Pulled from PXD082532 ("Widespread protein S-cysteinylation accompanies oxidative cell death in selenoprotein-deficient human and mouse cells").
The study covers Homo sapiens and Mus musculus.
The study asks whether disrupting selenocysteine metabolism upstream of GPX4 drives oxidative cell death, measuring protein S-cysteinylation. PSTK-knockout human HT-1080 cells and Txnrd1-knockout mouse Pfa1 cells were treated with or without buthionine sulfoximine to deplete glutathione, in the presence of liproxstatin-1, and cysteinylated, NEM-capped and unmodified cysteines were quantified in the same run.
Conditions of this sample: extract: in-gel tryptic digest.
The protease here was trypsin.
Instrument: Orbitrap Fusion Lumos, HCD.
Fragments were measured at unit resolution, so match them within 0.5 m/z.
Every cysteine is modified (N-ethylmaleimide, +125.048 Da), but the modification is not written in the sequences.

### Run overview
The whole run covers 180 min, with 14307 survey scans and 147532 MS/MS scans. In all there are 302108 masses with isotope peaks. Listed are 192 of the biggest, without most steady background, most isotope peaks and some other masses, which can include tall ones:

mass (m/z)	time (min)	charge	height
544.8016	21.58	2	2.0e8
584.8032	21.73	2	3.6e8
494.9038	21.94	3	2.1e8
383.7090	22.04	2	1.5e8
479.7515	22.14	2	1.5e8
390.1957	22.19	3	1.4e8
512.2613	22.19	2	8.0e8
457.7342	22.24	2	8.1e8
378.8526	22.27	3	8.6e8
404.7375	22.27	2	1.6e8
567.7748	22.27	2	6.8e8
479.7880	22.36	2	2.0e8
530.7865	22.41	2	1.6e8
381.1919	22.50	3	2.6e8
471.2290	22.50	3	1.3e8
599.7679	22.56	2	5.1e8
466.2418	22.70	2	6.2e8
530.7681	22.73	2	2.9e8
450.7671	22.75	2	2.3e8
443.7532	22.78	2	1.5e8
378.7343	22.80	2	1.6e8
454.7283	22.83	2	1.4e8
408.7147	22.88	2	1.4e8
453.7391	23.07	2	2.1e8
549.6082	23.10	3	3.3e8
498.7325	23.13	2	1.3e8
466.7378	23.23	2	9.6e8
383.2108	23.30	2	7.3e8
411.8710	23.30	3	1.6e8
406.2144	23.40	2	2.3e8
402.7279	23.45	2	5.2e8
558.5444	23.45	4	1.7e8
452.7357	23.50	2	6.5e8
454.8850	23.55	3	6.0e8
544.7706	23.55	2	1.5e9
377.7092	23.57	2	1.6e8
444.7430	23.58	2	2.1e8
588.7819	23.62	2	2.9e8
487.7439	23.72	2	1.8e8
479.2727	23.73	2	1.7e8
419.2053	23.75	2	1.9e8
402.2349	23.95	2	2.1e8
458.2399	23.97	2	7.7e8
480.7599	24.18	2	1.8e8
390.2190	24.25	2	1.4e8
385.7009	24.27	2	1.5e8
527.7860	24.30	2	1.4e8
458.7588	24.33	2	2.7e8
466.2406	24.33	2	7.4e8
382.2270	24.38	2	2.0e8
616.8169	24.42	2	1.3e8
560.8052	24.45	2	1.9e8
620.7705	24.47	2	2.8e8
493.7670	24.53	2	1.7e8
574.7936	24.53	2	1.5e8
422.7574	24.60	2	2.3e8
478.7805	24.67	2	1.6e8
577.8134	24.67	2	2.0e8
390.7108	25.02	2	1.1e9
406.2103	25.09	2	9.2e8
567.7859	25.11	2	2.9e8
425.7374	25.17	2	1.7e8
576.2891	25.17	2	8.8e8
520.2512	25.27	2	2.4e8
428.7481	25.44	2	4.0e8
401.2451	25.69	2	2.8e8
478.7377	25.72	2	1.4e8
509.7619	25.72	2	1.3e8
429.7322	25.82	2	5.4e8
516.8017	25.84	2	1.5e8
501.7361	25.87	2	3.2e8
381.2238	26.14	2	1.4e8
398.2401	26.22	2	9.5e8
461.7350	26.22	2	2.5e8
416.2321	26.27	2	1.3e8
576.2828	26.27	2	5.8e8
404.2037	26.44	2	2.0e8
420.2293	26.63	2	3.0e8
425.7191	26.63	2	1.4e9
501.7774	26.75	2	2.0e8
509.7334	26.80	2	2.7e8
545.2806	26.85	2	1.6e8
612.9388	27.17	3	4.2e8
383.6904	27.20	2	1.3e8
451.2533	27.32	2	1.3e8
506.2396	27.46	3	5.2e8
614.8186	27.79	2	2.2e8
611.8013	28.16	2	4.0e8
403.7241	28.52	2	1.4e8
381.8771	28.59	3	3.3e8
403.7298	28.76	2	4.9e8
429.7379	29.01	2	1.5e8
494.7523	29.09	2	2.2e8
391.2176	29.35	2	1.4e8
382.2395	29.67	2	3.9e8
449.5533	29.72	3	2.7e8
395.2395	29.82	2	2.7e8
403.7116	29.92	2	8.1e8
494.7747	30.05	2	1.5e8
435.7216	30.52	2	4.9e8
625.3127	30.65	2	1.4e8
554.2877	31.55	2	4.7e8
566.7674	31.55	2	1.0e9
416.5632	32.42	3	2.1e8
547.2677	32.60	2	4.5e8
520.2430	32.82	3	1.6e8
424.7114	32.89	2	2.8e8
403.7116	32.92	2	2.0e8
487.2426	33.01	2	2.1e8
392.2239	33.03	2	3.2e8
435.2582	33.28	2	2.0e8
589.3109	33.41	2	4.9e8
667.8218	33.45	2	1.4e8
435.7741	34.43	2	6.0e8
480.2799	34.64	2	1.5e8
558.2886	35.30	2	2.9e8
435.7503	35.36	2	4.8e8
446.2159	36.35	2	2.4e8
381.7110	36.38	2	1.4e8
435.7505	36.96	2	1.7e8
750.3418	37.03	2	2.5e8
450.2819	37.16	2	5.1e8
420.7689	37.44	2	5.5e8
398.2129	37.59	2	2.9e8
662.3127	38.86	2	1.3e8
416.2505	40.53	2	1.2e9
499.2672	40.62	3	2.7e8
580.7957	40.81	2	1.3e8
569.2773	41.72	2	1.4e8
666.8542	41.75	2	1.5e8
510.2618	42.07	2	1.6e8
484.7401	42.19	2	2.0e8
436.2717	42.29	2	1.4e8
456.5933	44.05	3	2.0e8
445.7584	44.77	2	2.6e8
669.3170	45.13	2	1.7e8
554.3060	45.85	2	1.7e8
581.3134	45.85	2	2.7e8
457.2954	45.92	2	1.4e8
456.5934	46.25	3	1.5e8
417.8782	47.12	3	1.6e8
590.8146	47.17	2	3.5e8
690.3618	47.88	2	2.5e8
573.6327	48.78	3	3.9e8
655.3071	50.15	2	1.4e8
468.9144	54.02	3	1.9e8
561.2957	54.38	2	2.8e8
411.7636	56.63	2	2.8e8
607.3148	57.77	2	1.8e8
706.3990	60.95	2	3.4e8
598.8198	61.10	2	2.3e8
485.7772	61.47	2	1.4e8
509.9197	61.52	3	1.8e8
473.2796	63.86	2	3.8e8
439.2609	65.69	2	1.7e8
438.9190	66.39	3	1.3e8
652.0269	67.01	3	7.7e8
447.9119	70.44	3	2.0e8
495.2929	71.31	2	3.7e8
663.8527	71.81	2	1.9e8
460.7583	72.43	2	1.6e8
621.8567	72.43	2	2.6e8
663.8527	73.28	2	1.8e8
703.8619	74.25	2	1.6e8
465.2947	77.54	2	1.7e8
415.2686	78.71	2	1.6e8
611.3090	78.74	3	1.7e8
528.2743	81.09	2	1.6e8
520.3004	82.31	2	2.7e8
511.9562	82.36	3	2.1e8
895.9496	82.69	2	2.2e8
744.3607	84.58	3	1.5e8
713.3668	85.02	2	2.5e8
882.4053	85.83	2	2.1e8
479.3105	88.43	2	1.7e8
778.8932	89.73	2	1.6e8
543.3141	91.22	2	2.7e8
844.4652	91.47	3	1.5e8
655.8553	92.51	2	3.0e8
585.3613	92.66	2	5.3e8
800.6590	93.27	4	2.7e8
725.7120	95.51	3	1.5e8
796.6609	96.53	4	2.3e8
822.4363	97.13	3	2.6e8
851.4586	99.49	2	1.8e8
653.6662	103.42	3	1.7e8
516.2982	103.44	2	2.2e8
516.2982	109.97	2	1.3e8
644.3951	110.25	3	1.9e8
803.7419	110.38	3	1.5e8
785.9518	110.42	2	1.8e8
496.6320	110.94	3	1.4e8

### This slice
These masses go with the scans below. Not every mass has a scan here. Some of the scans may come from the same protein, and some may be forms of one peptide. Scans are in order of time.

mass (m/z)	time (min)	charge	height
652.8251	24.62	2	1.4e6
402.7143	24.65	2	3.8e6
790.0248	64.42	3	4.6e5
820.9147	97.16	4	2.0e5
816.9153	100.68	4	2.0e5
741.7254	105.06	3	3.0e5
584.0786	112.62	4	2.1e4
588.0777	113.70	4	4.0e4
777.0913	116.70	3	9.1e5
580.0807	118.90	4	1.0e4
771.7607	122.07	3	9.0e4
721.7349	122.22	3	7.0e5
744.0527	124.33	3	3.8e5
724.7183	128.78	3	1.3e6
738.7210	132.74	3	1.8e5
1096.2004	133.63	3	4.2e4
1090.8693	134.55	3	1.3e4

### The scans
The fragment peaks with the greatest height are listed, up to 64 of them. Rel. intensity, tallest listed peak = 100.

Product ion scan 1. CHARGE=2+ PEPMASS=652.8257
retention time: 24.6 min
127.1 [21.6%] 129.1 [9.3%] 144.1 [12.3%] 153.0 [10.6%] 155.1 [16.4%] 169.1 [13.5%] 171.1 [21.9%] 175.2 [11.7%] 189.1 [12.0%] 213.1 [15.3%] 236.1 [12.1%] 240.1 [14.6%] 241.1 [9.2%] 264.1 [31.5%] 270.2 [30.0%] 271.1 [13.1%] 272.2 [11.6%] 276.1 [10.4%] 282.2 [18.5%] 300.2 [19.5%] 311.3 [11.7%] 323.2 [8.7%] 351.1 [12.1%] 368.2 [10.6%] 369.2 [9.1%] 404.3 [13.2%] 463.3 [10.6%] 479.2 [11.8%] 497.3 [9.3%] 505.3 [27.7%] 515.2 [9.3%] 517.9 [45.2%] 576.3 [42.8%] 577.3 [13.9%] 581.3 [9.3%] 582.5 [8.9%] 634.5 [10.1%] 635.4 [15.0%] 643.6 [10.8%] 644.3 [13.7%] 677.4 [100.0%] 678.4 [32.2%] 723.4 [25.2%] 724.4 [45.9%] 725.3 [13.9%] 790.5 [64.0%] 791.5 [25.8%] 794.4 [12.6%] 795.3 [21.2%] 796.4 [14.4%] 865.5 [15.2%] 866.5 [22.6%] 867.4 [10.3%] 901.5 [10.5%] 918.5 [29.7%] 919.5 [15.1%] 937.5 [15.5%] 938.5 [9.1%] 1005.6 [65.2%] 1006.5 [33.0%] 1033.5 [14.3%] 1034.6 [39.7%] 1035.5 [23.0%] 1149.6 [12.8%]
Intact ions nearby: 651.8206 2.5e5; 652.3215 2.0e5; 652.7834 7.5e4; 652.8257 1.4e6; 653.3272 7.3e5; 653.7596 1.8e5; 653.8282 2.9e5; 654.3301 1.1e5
Match: [Acetyl]-EQSQLTATQTR
Probability: 70%
Next best: none close
From: Pre-mRNA-processing-splicing factor 8 (PRPF8, Q6P2Q9, Homo sapiens), if the peptide is right
Peak identities:
y1+ 175.2
y2+ 276.1
y3+ 404.3
y4+ 505.3
y5+ 576.3
y6+ 677.4
y7+ 790.5
y8+ 918.5
y9+ 1005.6
b2+ 300.2
b4+ 515.2
b8+ 901.5
b2-H2O+ 282.2
b4-H2O+ 497.3
a1+ 144.1
y5+ 13C 577.3
y6+ 13C 678.4
y7+ 13C 791.5
y8+ 13C 919.5
y9+ 13C 1006.5

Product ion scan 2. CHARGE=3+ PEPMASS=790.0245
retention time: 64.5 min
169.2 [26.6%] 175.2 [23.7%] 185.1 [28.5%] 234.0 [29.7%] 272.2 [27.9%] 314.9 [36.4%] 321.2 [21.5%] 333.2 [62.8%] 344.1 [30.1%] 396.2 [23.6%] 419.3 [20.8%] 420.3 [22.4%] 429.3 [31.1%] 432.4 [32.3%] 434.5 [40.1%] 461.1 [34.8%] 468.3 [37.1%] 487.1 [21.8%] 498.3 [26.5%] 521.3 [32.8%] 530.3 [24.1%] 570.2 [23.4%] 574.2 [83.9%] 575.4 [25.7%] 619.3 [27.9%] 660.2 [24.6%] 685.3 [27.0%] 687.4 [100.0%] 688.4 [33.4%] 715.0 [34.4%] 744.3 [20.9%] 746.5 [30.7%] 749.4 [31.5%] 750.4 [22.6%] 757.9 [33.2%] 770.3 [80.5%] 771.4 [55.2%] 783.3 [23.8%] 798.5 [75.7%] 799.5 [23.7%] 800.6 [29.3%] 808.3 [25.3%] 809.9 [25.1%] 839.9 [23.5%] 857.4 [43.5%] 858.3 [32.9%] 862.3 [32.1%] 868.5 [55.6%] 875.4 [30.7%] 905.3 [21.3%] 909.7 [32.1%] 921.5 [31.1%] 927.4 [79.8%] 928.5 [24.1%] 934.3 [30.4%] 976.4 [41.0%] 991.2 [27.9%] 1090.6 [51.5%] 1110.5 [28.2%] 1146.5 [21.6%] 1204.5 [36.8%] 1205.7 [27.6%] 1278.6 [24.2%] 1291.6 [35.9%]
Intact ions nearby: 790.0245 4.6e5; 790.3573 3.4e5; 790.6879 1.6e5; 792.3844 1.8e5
Match: HGDEIITSTTSNYETQTFSSK with a sodium ion in place of a proton (+21.982 Da) (unlocalised)
Probability: 90%
Next best: none close
From: Pre-mRNA-processing-splicing factor 8 (PRPF8, Q6P2Q9, Homo sapiens)
Peak identities:
y2+ 234.0
y3+ 321.2
y4+ 468.3
y7+ 798.5
y8+ 927.4
y9+ 1090.6
y10+ 1204.5
y11+ 1291.6
b4+ 461.1
b5+ 574.2
b6+ 687.4
b6++ 344.1
b8+ 875.4
b9+ 976.4
b12+ 1278.6
b8-H2O+ 857.4
b10-H2O++ 530.3
b11-H2O+ 1146.5
b5+ 13C 575.4
b6+ 13C 688.4
y7+ 13C 799.5
y8+ 13C 928.5
y10+ 13C 1205.7

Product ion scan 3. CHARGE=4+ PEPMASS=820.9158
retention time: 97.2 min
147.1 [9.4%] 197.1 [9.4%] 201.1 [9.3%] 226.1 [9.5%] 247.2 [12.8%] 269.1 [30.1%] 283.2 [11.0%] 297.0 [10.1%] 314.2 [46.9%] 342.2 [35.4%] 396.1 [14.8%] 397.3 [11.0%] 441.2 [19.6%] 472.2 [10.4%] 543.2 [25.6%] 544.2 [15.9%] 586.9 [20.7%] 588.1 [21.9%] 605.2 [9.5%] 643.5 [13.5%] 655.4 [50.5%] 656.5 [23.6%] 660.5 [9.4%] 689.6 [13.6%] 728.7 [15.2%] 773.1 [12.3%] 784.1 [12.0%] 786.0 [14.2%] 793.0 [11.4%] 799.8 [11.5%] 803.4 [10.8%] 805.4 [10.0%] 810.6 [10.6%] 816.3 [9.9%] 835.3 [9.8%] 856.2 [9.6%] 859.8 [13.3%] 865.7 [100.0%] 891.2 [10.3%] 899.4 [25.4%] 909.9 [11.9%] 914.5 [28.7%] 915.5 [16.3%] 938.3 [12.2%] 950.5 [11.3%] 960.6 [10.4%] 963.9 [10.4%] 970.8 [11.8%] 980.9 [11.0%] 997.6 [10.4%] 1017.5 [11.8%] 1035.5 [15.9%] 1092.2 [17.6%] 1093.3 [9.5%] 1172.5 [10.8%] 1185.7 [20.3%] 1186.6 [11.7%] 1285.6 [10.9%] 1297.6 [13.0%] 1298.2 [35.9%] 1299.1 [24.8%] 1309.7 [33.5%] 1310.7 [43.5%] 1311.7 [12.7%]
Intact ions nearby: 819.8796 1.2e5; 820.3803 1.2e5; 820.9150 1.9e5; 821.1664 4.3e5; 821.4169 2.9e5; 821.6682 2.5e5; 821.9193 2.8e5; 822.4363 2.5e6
Match: CIVM[Oxidation]VPQWGTHQTVHLPGQLPQHEYLK
Probability: 90%
Next best: none close
From: Pre-mRNA-processing-splicing factor 8 (PRPF8, Q6P2Q9, Homo sapiens)
Peak identities:
y1+ 147.1
y7+ 914.5
y11+ 1309.7
y11++ 655.4
y19++ 1092.2
y19+++ 728.7
y22++ 1297.6
y22+++ 865.7
b2+ 342.2
b3+ 441.2
a1+ 201.1
a2+ 314.2
y7+ 13C 915.5

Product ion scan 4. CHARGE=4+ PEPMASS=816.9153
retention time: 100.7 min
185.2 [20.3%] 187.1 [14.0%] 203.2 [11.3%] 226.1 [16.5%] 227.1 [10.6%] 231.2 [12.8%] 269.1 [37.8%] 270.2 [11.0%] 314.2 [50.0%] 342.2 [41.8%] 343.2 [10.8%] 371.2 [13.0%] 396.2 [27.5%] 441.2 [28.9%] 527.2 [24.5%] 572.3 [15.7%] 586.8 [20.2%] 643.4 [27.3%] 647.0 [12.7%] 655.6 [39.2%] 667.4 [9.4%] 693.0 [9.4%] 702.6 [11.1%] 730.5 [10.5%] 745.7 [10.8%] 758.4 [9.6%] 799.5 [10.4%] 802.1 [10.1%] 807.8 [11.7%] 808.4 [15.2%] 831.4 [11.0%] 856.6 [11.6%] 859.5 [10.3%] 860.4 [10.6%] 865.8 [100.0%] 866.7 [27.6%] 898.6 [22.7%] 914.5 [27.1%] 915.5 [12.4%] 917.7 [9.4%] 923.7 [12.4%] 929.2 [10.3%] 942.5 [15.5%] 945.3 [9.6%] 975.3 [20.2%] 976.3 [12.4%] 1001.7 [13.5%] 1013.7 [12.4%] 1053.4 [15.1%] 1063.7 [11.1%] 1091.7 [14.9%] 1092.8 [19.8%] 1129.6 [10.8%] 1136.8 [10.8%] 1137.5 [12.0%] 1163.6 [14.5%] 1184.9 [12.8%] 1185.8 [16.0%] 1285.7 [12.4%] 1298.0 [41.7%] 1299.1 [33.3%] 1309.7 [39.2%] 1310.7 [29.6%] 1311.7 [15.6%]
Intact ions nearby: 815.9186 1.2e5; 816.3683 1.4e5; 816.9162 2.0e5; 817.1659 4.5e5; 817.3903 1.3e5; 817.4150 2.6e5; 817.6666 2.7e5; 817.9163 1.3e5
Compared with scan 3, the neutral mass is about 16.00 Da lighter. Shared peaks include scan 3's b2+, b3+, y7+, y11+, y11++, y22++ and y22+++.
Match: CIVMVPQWGTHQTVHLPGQLPQHEYLK
Probability: 90%
Next best: none close
From: Pre-mRNA-processing-splicing factor 8 (PRPF8, Q6P2Q9, Homo sapiens)
Peak identities:
y7+ 914.5
y11+ 1309.7
y11++ 655.6
y18++ 1063.7
y22++ 1298.0
y22+++ 865.8
b2+ 342.2
b3+ 441.2
b4+ 572.3
a2+ 314.2
y7+ 13C 915.5
y11+ 13C 1310.7

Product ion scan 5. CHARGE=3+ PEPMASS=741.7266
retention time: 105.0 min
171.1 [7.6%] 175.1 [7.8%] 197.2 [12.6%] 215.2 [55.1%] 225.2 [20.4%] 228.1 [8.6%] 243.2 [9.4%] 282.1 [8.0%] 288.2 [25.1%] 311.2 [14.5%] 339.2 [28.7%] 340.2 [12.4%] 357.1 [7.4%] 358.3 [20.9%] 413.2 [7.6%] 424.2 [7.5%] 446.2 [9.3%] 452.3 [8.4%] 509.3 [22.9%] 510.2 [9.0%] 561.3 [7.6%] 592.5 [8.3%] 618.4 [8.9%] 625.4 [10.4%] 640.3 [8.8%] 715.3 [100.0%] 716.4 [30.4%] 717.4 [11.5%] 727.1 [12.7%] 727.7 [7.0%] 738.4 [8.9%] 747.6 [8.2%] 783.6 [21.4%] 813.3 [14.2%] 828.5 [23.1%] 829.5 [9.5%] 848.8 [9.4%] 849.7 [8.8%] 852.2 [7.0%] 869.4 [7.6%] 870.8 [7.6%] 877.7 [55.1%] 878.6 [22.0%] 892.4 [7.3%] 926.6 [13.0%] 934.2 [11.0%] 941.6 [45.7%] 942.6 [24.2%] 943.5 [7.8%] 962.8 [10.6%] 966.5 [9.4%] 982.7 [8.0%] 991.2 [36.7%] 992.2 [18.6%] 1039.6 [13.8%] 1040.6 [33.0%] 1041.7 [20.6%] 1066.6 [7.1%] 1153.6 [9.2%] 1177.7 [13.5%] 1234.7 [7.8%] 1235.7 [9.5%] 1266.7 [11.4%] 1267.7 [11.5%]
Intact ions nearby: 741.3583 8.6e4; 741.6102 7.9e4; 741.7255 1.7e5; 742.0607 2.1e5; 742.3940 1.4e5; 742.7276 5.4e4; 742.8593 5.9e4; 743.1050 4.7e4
Match: ELGGLGMLSMGHVLIPQSDLR
Probability: 99%
Next best: none close
From: Pre-mRNA-processing-splicing factor 8 (PRPF8, Q6P2Q9, Homo sapiens)
Peak identities:
y1+ 175.1
y2+ 288.2
y5+ 618.4
y6+ 715.3
y6++ 358.3
y7+ 828.5
y8+ 941.6
y9+ 1040.6
y10+ 1177.7
y11+ 1234.7
y13++ 727.1
y14++ 783.6
y16++ 877.7
y17++ 934.2
y18++ 962.8
y19++ 991.2
b2+ 243.2
b4+ 357.1
b12++ 592.5
b2-H2O+ 225.2
b3-H2O+ 282.1
b4-H2O+ 339.2
b5-H2O+ 452.3
b6-H2O+ 509.3
b7-H2O+ 640.3
a2+ 215.2
b6-H2O+ 13C 510.2
y6+ 13C 716.4
y7+ 13C 829.5
y8+ 13C 942.6
y9+ 13C 1041.7

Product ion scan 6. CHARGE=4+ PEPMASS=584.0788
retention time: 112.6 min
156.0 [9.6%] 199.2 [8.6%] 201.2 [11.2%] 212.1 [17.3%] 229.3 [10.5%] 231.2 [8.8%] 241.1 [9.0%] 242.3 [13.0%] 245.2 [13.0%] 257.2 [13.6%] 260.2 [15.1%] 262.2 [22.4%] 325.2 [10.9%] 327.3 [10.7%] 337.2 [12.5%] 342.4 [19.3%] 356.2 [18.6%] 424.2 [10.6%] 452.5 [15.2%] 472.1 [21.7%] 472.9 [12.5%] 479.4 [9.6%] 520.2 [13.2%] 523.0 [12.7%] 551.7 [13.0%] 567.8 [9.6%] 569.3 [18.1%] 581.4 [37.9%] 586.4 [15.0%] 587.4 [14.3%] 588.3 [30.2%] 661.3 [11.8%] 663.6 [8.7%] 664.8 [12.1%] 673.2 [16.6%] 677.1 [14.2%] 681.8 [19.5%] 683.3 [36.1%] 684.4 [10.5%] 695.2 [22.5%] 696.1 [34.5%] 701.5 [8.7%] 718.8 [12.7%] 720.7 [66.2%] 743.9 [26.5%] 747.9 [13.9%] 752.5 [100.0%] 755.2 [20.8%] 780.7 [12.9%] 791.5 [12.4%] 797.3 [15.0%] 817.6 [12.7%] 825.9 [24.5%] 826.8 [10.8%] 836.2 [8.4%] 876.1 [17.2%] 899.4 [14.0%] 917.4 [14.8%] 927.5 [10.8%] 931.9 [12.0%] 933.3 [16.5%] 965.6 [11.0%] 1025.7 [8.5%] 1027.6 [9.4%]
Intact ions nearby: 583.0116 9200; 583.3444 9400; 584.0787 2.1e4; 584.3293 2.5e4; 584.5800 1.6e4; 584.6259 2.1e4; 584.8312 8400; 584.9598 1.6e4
Match: [Delta:H(2)C(2)]-KGM[Oxidation]LDPLEVHLLDFPNIVIK
Probability: 85%
Next best: none close
From: Pre-mRNA-processing-splicing factor 8 (PRPF8, Q6P2Q9, Homo sapiens)
Peak identities:
y2+ 260.2
y6+ 683.3
b2+ 212.1
b7+ 797.3
b10++ 581.4
b13++ 752.5
y8-H2O+ 927.5
b4+ or y4+ 472.1
y5+ or y10++ 586.4
b14++ or y14++ 825.9
b16++ or y16++ 931.9

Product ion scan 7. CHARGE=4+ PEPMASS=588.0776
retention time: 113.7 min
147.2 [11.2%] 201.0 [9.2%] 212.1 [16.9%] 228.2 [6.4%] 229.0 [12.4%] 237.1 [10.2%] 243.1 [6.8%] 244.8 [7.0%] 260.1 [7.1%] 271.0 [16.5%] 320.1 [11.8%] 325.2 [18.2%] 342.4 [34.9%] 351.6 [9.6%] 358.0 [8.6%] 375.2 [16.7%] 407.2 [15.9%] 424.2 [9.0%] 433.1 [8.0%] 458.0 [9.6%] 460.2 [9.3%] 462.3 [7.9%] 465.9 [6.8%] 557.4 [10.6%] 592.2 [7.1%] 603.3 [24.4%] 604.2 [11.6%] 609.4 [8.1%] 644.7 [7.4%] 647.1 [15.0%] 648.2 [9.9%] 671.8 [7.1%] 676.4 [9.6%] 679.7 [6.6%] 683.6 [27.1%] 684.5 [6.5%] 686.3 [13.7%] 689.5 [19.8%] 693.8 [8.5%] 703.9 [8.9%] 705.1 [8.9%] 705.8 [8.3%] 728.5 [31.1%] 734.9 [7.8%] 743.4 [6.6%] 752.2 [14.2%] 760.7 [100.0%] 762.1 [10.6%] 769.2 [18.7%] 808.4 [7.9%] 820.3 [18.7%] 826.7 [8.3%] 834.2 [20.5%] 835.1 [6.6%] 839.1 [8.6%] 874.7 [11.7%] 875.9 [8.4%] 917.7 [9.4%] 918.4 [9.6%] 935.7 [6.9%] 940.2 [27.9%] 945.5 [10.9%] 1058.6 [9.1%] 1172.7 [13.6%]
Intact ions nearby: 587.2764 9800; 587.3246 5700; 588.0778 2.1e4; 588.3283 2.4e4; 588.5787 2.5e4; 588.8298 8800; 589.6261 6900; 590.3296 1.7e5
Compared with scan 6, this peptide measures about 16.00 Da heavier. Shared peaks include scan 6's y2+ and y6+. Moved by the same mass, divided by the ion's charge: scan 6's b2+ to 228.2, b13++ to 760.7.
Match: [Acetyl]-KGM[Oxidation]LDPLEVHLLDFPNIVIK
Probability: 85%
Next best: none close
From: Pre-mRNA-processing-splicing factor 8 (PRPF8, Q6P2Q9, Homo sapiens)
Peak identities:
y1+ 147.2
y2+ 260.1
y6+ 683.6
y6++ 342.4
y8+ 945.5
y9+ 1058.6
y13++ 769.2
b2+ 228.2
b3+ 375.2
b4++ 244.8
b5+ 603.3
b7++ 407.2
b13++ 760.7
b14++ 834.2
b5+ 13C 604.2
y6+ 13C 684.5

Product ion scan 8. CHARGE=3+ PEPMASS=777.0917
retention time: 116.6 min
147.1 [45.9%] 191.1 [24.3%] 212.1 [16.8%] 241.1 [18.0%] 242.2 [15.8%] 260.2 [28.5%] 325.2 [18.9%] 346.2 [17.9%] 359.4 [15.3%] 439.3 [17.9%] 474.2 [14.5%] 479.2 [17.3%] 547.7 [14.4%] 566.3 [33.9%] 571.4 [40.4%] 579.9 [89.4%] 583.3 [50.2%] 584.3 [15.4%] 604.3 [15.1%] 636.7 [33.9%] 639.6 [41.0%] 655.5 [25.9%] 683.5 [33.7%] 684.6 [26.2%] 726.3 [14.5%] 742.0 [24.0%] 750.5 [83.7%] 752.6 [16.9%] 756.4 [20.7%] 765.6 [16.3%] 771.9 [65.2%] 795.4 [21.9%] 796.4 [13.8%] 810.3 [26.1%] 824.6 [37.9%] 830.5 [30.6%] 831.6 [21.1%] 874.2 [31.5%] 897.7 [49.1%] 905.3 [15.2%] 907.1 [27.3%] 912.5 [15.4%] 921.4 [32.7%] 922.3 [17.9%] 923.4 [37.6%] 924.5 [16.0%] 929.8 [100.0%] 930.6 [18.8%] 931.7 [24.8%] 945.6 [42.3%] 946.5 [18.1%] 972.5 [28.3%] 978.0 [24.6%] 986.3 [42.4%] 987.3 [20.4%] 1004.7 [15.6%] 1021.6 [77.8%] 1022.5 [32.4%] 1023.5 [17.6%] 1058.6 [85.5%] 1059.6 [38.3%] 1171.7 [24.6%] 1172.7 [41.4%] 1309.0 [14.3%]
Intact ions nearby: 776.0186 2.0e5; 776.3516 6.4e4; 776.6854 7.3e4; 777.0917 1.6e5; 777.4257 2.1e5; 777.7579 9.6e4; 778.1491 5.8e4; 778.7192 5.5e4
Compared with scan 6, this peptide measures about 4.03 Da lighter. The peaks in common include scan 6's y2+ and y6+. Moved by the same mass, divided by the ion's charge: scan 6's b13++ to 750.5.
Match: KGM[Oxidation]LDPLEVHLLDFPNIVIK with a sodium ion in place of a proton (+21.982 Da) (unlocalised)
Probability: 90%
Next best: none close
From: Pre-mRNA-processing-splicing factor 8 (PRPF8, Q6P2Q9, Homo sapiens)
Peak identities:
y1+ 147.1
y2+ 260.2
y3+ 359.4
y6+ 683.5
y7+ 830.5
y8+ 945.6
y9+ 1058.6
y10+ 1171.7
y15++ 874.2
b5+ 583.3
b9+ 1021.6
b10++ 579.9
b11++ 636.7
b13++ 750.5
b16++ 929.8
b17++ 986.3
b8-NH3+ 905.3
b5+ 13C 584.3
y7+ 13C 831.6
y8+ 13C 946.5
b9+ 13C 1022.5
y9+ 13C 1059.6

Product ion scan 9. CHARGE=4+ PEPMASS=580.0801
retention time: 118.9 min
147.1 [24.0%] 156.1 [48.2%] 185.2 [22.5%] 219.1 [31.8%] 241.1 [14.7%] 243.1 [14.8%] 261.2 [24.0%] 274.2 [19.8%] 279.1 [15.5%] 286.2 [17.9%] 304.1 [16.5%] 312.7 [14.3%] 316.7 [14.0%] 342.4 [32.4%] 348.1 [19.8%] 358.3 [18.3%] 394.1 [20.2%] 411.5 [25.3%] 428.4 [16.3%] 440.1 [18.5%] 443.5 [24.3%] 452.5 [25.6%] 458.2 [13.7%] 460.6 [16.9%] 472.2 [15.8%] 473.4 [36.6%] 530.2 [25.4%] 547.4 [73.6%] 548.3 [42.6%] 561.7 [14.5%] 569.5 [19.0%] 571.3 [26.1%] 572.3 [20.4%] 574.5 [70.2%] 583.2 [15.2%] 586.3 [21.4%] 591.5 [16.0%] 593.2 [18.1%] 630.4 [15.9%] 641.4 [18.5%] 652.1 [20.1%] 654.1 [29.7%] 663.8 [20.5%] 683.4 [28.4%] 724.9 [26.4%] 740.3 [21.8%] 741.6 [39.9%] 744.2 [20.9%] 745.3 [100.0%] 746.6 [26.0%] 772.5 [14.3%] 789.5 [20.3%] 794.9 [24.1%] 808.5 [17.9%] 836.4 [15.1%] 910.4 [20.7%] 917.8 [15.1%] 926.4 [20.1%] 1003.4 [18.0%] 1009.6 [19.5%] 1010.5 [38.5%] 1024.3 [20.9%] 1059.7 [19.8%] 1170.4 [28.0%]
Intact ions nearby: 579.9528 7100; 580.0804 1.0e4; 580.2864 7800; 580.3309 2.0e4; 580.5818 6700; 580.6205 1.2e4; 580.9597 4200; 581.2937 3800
Relative to scan 8, the neutral mass is about 11.96 Da lighter. The peaks in common include that scan's y1+ and y6+. Shifted by that mass, divided by the ion's charge: that scan's b5+ to 571.3, b9+ to 1009.6, b11++ to 630.4.
Match: [Delta:H(2)C(2)]-KGMLDPLEVHLLDFPNIVIK
Probability: 80%
Next best: none close
From: Pre-mRNA-processing-splicing factor 8 (PRPF8, Q6P2Q9, Homo sapiens), if the peptide is right
Peak identities:
y1+ 147.1
y4+ 472.2
y6+ 683.4
y6++ 342.4
y8++ 473.4
y15+++ 583.2
b5+ 571.3
b5++ 286.2
b8+ 910.4
b9+ 1009.6
b11++ 630.4
y2-NH3+ 243.1
y5+ or y10++ 586.3

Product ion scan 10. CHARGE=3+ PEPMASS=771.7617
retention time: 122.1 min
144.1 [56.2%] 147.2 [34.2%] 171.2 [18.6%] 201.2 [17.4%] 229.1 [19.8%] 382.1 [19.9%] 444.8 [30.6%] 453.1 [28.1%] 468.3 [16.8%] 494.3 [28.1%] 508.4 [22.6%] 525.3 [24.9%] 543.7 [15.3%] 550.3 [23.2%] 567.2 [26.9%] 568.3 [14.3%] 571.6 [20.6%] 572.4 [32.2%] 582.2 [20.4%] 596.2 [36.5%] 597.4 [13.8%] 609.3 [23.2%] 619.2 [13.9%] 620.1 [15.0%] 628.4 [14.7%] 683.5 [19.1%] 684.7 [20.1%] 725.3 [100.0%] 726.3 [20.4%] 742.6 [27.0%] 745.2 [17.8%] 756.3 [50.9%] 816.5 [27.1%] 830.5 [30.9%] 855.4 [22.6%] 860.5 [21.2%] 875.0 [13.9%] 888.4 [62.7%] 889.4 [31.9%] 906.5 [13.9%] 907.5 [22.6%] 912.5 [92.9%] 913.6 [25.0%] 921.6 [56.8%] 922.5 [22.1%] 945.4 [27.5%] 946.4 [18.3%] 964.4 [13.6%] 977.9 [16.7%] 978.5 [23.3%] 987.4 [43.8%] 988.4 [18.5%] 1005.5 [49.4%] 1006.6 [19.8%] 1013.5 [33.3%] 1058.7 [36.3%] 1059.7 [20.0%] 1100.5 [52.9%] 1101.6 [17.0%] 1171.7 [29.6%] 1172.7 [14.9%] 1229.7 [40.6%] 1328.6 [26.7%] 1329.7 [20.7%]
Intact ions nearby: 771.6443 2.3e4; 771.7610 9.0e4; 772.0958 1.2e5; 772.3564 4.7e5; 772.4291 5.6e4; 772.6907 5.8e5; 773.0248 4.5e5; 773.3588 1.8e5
Against scan 8, this peptide measures about 15.99 Da lighter. The peaks in common include that scan's y1+, y6+, y7+, y8+, y9+ and y10+. Moved by the same mass, divided by the ion's charge: scan 8's b5+ to 567.2, b9+ to 1005.5, b10++ to 571.6, b11++ to 628.4, b13++ to 742.6.
Match: KGMLDPLEVHLLDFPNIVIK with a sodium ion in place of a proton (+21.982 Da) (unlocalised)
Probability: 90%
Next best: none close
From: Pre-mRNA-processing-splicing factor 8 (PRPF8, Q6P2Q9, Homo sapiens)
Peak identities:
y1+ 147.2
y6+ 683.5
y7+ 830.5
y8+ 945.4
y9+ 1058.7
y10+ 1171.7
b5+ 567.2
b8+ 906.5
b9+ 1005.5
b10++ 571.6
b11++ 628.4
b13++ 742.6
b16++ 921.6
b17++ 978.5
b8-H2O+ 888.4
b9-H2O+ 987.4
b15-H2O++ 855.4
b16-H2O++ 912.5
b8-H2O+ 13C 889.4
y8+ 13C 946.4
b9-H2O+ 13C 988.4
b9+ 13C 1006.6
y9+ 13C 1059.7
y10+ 13C 1172.7

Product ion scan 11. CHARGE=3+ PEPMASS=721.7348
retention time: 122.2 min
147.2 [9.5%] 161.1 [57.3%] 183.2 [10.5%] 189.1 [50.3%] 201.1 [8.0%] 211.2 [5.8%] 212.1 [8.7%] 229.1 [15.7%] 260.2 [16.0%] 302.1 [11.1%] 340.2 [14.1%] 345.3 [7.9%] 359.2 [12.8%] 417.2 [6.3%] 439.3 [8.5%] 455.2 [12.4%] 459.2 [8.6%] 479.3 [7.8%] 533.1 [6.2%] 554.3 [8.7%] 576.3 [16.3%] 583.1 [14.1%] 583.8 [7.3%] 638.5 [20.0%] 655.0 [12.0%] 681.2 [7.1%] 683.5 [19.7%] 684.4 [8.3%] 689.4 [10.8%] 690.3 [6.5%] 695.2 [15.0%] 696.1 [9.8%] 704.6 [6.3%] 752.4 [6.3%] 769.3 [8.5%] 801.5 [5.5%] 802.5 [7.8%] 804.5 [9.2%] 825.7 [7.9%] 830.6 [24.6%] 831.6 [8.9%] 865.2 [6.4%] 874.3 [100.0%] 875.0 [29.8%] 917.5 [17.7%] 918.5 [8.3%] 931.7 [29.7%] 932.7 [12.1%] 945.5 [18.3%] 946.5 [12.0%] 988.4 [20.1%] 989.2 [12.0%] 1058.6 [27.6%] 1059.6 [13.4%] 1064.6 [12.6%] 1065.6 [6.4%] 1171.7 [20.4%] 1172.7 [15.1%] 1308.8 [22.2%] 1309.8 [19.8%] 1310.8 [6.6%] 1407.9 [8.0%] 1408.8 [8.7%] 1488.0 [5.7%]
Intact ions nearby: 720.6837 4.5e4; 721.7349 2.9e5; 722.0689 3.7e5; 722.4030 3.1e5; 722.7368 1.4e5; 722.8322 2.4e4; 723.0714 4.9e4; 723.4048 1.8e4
Against scan 10, this peptide measures about 150.08 Da lighter. The peaks in common include that scan's y1+, y6+, y7+, y8+, y9+ and y10+. Shifted by that mass: scan 10's b5+ to 417.2 (b4+ here).
Match: GMLDPLEVHLLDFPNIVIK
Probability: 99%
Next best: none close
From: Pre-mRNA-processing-splicing factor 8 (PRPF8, Q6P2Q9, Homo sapiens)
Peak identities:
y1+ 147.2
y2+ 260.2
y3+ 359.2
y6+ 683.5
y7+ 830.6
y8+ 945.5
y9+ 1058.6
y10+ 1171.7
y11+ 1308.8
y11++ 655.0
y12+ 1407.9
y12++ 704.6
y13++ 769.3
y14++ 825.7
y15++ 874.3
y15+++ 583.1
y16++ 931.7
y17++ 988.4
b2+ 189.1
b3+ 302.1
b4+ 417.2
y15-H2O++ 865.2
a2+ 161.1
y6+ 13C 684.4
y7+ 13C 831.6
y8+ 13C 946.5
y9+ 13C 1059.6
y10+ 13C 1172.7
y11+ 13C 1309.8
y12+ 13C 1408.8

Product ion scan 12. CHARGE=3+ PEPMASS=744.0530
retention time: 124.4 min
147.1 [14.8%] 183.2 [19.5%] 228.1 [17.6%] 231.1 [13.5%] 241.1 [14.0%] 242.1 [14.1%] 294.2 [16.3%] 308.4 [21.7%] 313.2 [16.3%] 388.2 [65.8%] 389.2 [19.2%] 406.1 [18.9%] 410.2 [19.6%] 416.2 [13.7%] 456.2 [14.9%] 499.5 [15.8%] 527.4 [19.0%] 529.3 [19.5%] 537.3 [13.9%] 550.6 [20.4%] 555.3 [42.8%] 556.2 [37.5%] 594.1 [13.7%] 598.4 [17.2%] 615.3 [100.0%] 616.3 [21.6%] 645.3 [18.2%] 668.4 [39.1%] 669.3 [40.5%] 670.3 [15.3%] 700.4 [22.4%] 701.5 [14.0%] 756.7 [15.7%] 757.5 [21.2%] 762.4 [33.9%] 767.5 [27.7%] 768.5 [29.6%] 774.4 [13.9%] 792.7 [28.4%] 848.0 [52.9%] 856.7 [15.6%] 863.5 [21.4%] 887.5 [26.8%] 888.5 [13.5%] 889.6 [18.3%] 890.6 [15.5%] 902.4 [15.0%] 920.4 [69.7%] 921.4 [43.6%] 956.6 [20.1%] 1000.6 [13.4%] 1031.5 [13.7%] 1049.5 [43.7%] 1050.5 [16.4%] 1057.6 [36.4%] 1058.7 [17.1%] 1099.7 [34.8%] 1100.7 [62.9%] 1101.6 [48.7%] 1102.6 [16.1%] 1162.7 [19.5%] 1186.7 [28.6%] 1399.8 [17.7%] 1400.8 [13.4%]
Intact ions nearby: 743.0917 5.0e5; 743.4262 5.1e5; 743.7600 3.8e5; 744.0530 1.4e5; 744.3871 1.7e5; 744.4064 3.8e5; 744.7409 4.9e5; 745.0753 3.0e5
Match: [Acetyl]-TDM[Oxidation]IQALGGVEGILEHTLFK
Probability: 75%
Next best: none close
From: Pre-mRNA-processing-splicing factor 8 (PRPF8, Q6P2Q9, Homo sapiens), if the peptide is right
Peak identities:
y1+ 147.1
y2+ 294.2
y5+ 645.3
y6+ 774.4
y7+ 887.5
y8+ 1000.6
y9+ 1057.6
y10+ 1186.7
y10++ 594.1
y13+ 1399.8
y15++ 792.7
y16++ 856.7
b3+ 406.1
b2-H2O+ 241.1
a2+ 231.1
b3-H2O+ or y6++ 388.2
y13++ or b6-H2O+ 700.4
y9+ 13C 1058.7
y13+ 13C 1400.8

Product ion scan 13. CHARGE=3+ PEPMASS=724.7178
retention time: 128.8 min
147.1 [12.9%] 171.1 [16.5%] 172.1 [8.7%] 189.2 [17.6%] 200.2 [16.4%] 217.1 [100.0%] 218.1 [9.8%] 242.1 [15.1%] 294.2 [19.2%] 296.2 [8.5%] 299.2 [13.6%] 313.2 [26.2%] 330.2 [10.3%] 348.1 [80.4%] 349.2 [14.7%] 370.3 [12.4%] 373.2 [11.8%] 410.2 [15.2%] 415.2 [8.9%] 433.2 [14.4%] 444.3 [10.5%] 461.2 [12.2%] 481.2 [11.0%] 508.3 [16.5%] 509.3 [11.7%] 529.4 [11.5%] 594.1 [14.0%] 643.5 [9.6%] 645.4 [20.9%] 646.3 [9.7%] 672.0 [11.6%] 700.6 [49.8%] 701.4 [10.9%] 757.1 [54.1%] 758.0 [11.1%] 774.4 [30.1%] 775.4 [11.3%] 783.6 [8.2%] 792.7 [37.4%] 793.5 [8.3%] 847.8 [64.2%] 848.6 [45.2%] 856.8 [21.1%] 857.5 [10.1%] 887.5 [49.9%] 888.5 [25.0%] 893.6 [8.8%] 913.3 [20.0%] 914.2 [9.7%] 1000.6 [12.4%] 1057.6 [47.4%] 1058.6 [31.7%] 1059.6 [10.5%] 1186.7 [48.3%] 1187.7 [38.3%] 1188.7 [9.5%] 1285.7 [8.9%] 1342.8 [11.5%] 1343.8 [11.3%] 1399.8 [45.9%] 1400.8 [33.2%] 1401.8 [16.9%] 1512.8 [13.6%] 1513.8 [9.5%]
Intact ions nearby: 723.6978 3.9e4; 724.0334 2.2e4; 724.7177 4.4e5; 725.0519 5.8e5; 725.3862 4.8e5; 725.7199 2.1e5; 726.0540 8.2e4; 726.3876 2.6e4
Match: TDMIQALGGVEGILEHTLFK
Probability: 99%
Next best: none close
From: Pre-mRNA-processing-splicing factor 8 (PRPF8, Q6P2Q9, Homo sapiens)
Peak identities:
y1+ 147.1
y2+ 294.2
y4+ 508.3
y5+ 645.4
y6+ 774.4
y7+ 887.5
y8+ 1000.6
y9+ 1057.6
y9++ 529.4
y10+ 1186.7
y10++ 594.1
y12+ 1342.8
y12++ 672.0
y13+ 1399.8
y13++ 700.6
y14+ 1512.8
y14++ 757.1
y15++ 792.7
y16++ 856.8
y17++ 913.3
b2+ 217.1
b3+ 348.1
b4+ 461.2
y15-H2O++ 783.6
b3-H2O+ 330.2
a2+ 189.2
a4+ 433.2
y7++ or b9++ 444.3
y11++ or b13++ 643.5
y11+ or b13+ 1285.7
y5+ 13C 646.3
y6+ 13C 775.4
y7+ 13C 888.5
y9+ 13C 1058.6
y10+ 13C 1187.7
y12+ 13C 1343.8
y13+ 13C 1400.8
y14+ 13C 1513.8

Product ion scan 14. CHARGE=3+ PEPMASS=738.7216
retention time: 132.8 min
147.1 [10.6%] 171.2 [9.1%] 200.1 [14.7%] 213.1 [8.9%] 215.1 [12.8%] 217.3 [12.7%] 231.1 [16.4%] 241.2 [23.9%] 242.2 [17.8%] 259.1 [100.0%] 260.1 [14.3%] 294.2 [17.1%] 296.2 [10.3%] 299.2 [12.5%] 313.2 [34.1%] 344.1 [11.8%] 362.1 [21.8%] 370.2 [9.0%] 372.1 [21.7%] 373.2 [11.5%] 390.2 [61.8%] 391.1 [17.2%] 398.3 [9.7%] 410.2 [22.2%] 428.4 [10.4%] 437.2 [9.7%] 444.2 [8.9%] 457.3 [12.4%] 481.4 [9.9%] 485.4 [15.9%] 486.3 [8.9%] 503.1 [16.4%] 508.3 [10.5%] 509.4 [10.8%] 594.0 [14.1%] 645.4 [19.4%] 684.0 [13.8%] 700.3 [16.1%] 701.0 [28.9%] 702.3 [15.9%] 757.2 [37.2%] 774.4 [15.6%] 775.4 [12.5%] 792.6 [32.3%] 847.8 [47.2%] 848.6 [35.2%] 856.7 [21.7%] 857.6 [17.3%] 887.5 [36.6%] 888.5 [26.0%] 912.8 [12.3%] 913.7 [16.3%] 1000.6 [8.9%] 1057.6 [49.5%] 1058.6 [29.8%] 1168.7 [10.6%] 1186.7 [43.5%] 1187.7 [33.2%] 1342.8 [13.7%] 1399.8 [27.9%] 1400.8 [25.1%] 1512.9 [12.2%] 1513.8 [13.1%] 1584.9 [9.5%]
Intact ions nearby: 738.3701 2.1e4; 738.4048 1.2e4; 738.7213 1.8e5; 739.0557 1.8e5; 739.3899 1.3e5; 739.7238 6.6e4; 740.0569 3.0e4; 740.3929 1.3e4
Compared with scan 13, this peptide measures about 42.01 Da heavier. Shared peaks include scan 13's y10++, y12+, y13+, y13++, y14+, y14++, y15++ and y16++. Shifted by that mass: scan 13's b2+ to 259.1, b3+ to 390.2, b4+ to 503.1.
Match: [Acetyl]-TDMIQALGGVEGILEHTLFK
Probability: 55%
Next best: none close
From: Pre-mRNA-processing-splicing factor 8 (PRPF8, Q6P2Q9, Homo sapiens), if the peptide is right
Peak identities:
y1+ 147.1
y2+ 294.2
y4+ 508.3
y5+ 645.4
y6+ 774.4
y7+ 887.5
y8+ 1000.6
y9+ 1057.6
y10+ 1186.7
y10++ 594.0
y12+ 1342.8
y13+ 1399.8
y13++ 700.3
y14+ 1512.9
y14++ 757.2
y15++ 792.6
y16++ 856.7
b2+ 259.1
b3+ 390.2
b4+ 503.1
b6+ 702.3
y10-H2O+ 1168.7
b2-H2O+ 241.2
b3-H2O+ 372.1
a2+ 231.1
a3+ 362.1
b3+ 13C 391.1
y7+ 13C 888.5
y9+ 13C 1058.6
y10+ 13C 1187.7
y13+ 13C 1400.8
y14+ 13C 1513.8

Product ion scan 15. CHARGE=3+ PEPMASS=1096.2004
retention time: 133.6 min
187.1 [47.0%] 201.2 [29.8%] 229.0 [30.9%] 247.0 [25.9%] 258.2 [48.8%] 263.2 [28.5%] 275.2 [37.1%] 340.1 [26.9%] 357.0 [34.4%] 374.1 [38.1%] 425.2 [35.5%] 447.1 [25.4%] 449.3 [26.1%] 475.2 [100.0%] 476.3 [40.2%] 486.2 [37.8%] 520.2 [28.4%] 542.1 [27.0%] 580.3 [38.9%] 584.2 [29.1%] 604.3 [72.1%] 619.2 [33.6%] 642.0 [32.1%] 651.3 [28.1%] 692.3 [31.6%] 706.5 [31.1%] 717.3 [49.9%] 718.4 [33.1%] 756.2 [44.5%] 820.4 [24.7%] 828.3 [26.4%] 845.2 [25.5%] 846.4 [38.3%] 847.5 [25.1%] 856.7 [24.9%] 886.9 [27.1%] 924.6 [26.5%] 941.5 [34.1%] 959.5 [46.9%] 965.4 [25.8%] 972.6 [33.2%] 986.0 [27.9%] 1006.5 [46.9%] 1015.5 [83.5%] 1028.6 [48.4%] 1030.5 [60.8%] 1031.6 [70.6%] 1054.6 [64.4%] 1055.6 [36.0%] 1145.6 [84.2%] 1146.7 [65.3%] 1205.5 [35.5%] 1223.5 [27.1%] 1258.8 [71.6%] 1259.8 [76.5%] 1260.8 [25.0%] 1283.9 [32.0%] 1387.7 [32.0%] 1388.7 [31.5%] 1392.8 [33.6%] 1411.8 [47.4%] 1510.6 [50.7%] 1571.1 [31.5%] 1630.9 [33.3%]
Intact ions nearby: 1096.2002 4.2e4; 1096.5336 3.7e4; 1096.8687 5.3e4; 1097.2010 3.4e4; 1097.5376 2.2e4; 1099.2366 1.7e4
Match: IHESIVM[Oxidation]DLCQVFDQELDALEIETVQK
Probability: 99%
Next best: none close
From: Pre-mRNA-processing-splicing factor 8 (PRPF8, Q6P2Q9, Homo sapiens)
Peak identities:
y2+ 275.2
y3+ 374.1
y4+ 475.2
y5+ 604.3
y6+ 717.3
y7+ 846.4
y8+ 959.5
y9+ 1030.5
y10+ 1145.6
y11+ 1258.8
y12+ 1387.7
y14+ 1630.9
b5+ 580.3
b6++ 340.1
b9+ 1054.6
b10++ 642.0
b14++ 886.9
b26++ 1571.1
b4-H2O+ 449.3
a6+ 651.3
b8+ or b15-H2O++ 941.5
y4+ 13C 476.3
y7+ 13C 847.5
b9+ 13C 1055.6
y10+ 13C 1146.7
y12+ 13C 1388.7

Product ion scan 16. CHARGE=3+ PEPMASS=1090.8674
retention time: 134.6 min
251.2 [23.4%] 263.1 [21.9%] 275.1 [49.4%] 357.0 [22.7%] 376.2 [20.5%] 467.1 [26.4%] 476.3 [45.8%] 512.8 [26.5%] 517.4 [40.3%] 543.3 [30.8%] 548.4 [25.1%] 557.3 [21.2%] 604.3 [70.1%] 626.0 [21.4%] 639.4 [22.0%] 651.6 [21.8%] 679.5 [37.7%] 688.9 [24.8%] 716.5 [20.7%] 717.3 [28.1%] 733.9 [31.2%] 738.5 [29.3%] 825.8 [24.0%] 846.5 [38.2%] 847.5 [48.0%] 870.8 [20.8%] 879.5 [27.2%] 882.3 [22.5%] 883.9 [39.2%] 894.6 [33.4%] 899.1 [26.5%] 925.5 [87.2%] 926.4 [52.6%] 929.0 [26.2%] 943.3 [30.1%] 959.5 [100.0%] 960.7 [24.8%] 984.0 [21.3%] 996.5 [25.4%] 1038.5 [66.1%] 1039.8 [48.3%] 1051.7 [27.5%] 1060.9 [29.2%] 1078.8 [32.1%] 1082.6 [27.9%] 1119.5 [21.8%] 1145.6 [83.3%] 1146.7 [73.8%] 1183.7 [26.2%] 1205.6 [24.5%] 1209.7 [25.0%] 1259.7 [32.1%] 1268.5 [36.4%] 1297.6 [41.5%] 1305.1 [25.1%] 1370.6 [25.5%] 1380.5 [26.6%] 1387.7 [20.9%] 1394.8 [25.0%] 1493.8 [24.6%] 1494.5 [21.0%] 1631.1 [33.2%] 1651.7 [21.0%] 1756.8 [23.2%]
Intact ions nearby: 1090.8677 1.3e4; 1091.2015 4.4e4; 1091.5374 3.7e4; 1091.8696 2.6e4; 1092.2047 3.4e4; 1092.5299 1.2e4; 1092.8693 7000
Against scan 15, the neutral mass is about 16.00 Da lighter. Recurring here: that scan's y2+, y5+, y6+, y7+, y8+, y10+ and y12+. Moved by the same mass: scan 15's b9+ to 1038.5.
Match: IHESIVMDLCQVFDQELDALEIETVQK
Probability: 99%
Next best: none close
From: Pre-mRNA-processing-splicing factor 8 (PRPF8, Q6P2Q9, Homo sapiens)
Peak identities:
y2+ 275.1
y5+ 604.3
y6+ 717.3
y7+ 846.5
y8+ 959.5
y10+ 1145.6
y12+ 1387.7
b2+ 251.2
b4+ 467.1
b6+ 679.5
b8+ 925.5
b9+ 1038.5
b11+ 1394.8
b12+ 1493.8
b8+ 13C 926.4
y10+ 13C 1146.7

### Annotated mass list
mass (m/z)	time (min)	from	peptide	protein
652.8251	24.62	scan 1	[Acetyl]-EQSQLTATQTR (uncertain)	PRPF8, if the peptide is right
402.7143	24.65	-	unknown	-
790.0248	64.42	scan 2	HGDEIITSTTSNYETQTFSSK + a sodium ion in place of a proton (+21.982 Da) (site open)	PRPF8
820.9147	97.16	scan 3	CIVM[Oxidation]VPQWGTHQTVHLPGQLPQHEYLK	PRPF8
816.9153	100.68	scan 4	CIVMVPQWGTHQTVHLPGQLPQHEYLK	PRPF8
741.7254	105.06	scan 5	ELGGLGMLSMGHVLIPQSDLR	PRPF8
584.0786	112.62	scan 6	[Delta:H(2)C(2)]-KGM[Oxidation]LDPLEVHLLDFPNIVIK	PRPF8
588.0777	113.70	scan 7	[Acetyl]-KGM[Oxidation]LDPLEVHLLDFPNIVIK	PRPF8
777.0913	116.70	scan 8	KGM[Oxidation]LDPLEVHLLDFPNIVIK + a sodium ion in place of a proton (+21.982 Da) (site open)	PRPF8
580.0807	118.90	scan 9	[Delta:H(2)C(2)]-KGMLDPLEVHLLDFPNIVIK (uncertain)	PRPF8, if the peptide is right
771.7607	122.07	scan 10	KGMLDPLEVHLLDFPNIVIK with a sodium ion in place of a proton (+21.982 Da) (unlocalised)	PRPF8
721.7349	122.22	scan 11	GMLDPLEVHLLDFPNIVIK	PRPF8
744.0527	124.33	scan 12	[Acetyl]-TDM[Oxidation]IQALGGVEGILEHTLFK (uncertain)	PRPF8, if the peptide is right
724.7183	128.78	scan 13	TDMIQALGGVEGILEHTLFK	PRPF8
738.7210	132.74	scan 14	[Acetyl]-TDMIQALGGVEGILEHTLFK (uncertain)	PRPF8, if the peptide is right
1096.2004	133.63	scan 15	IHESIVM[Oxidation]DLCQVFDQELDALEIETVQK	PRPF8
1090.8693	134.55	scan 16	IHESIVMDLCQVFDQELDALEIETVQK	PRPF8

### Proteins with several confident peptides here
- Scans 2, 3, 4, 5, 6, 7, 8, 10, 11, 13, 15 and 16: 7 peptides of Pre-mRNA-processing-splicing factor 8 (PRPF8, Q6P2Q9, Homo sapiens). These scans cover residues 1321-1341, 1472-1491, 1585-1611, 1866-1885, 2050-2070 and 2144-2170 of its 2335 residues. Scans 1, 9, 12 and 14 may belong here too.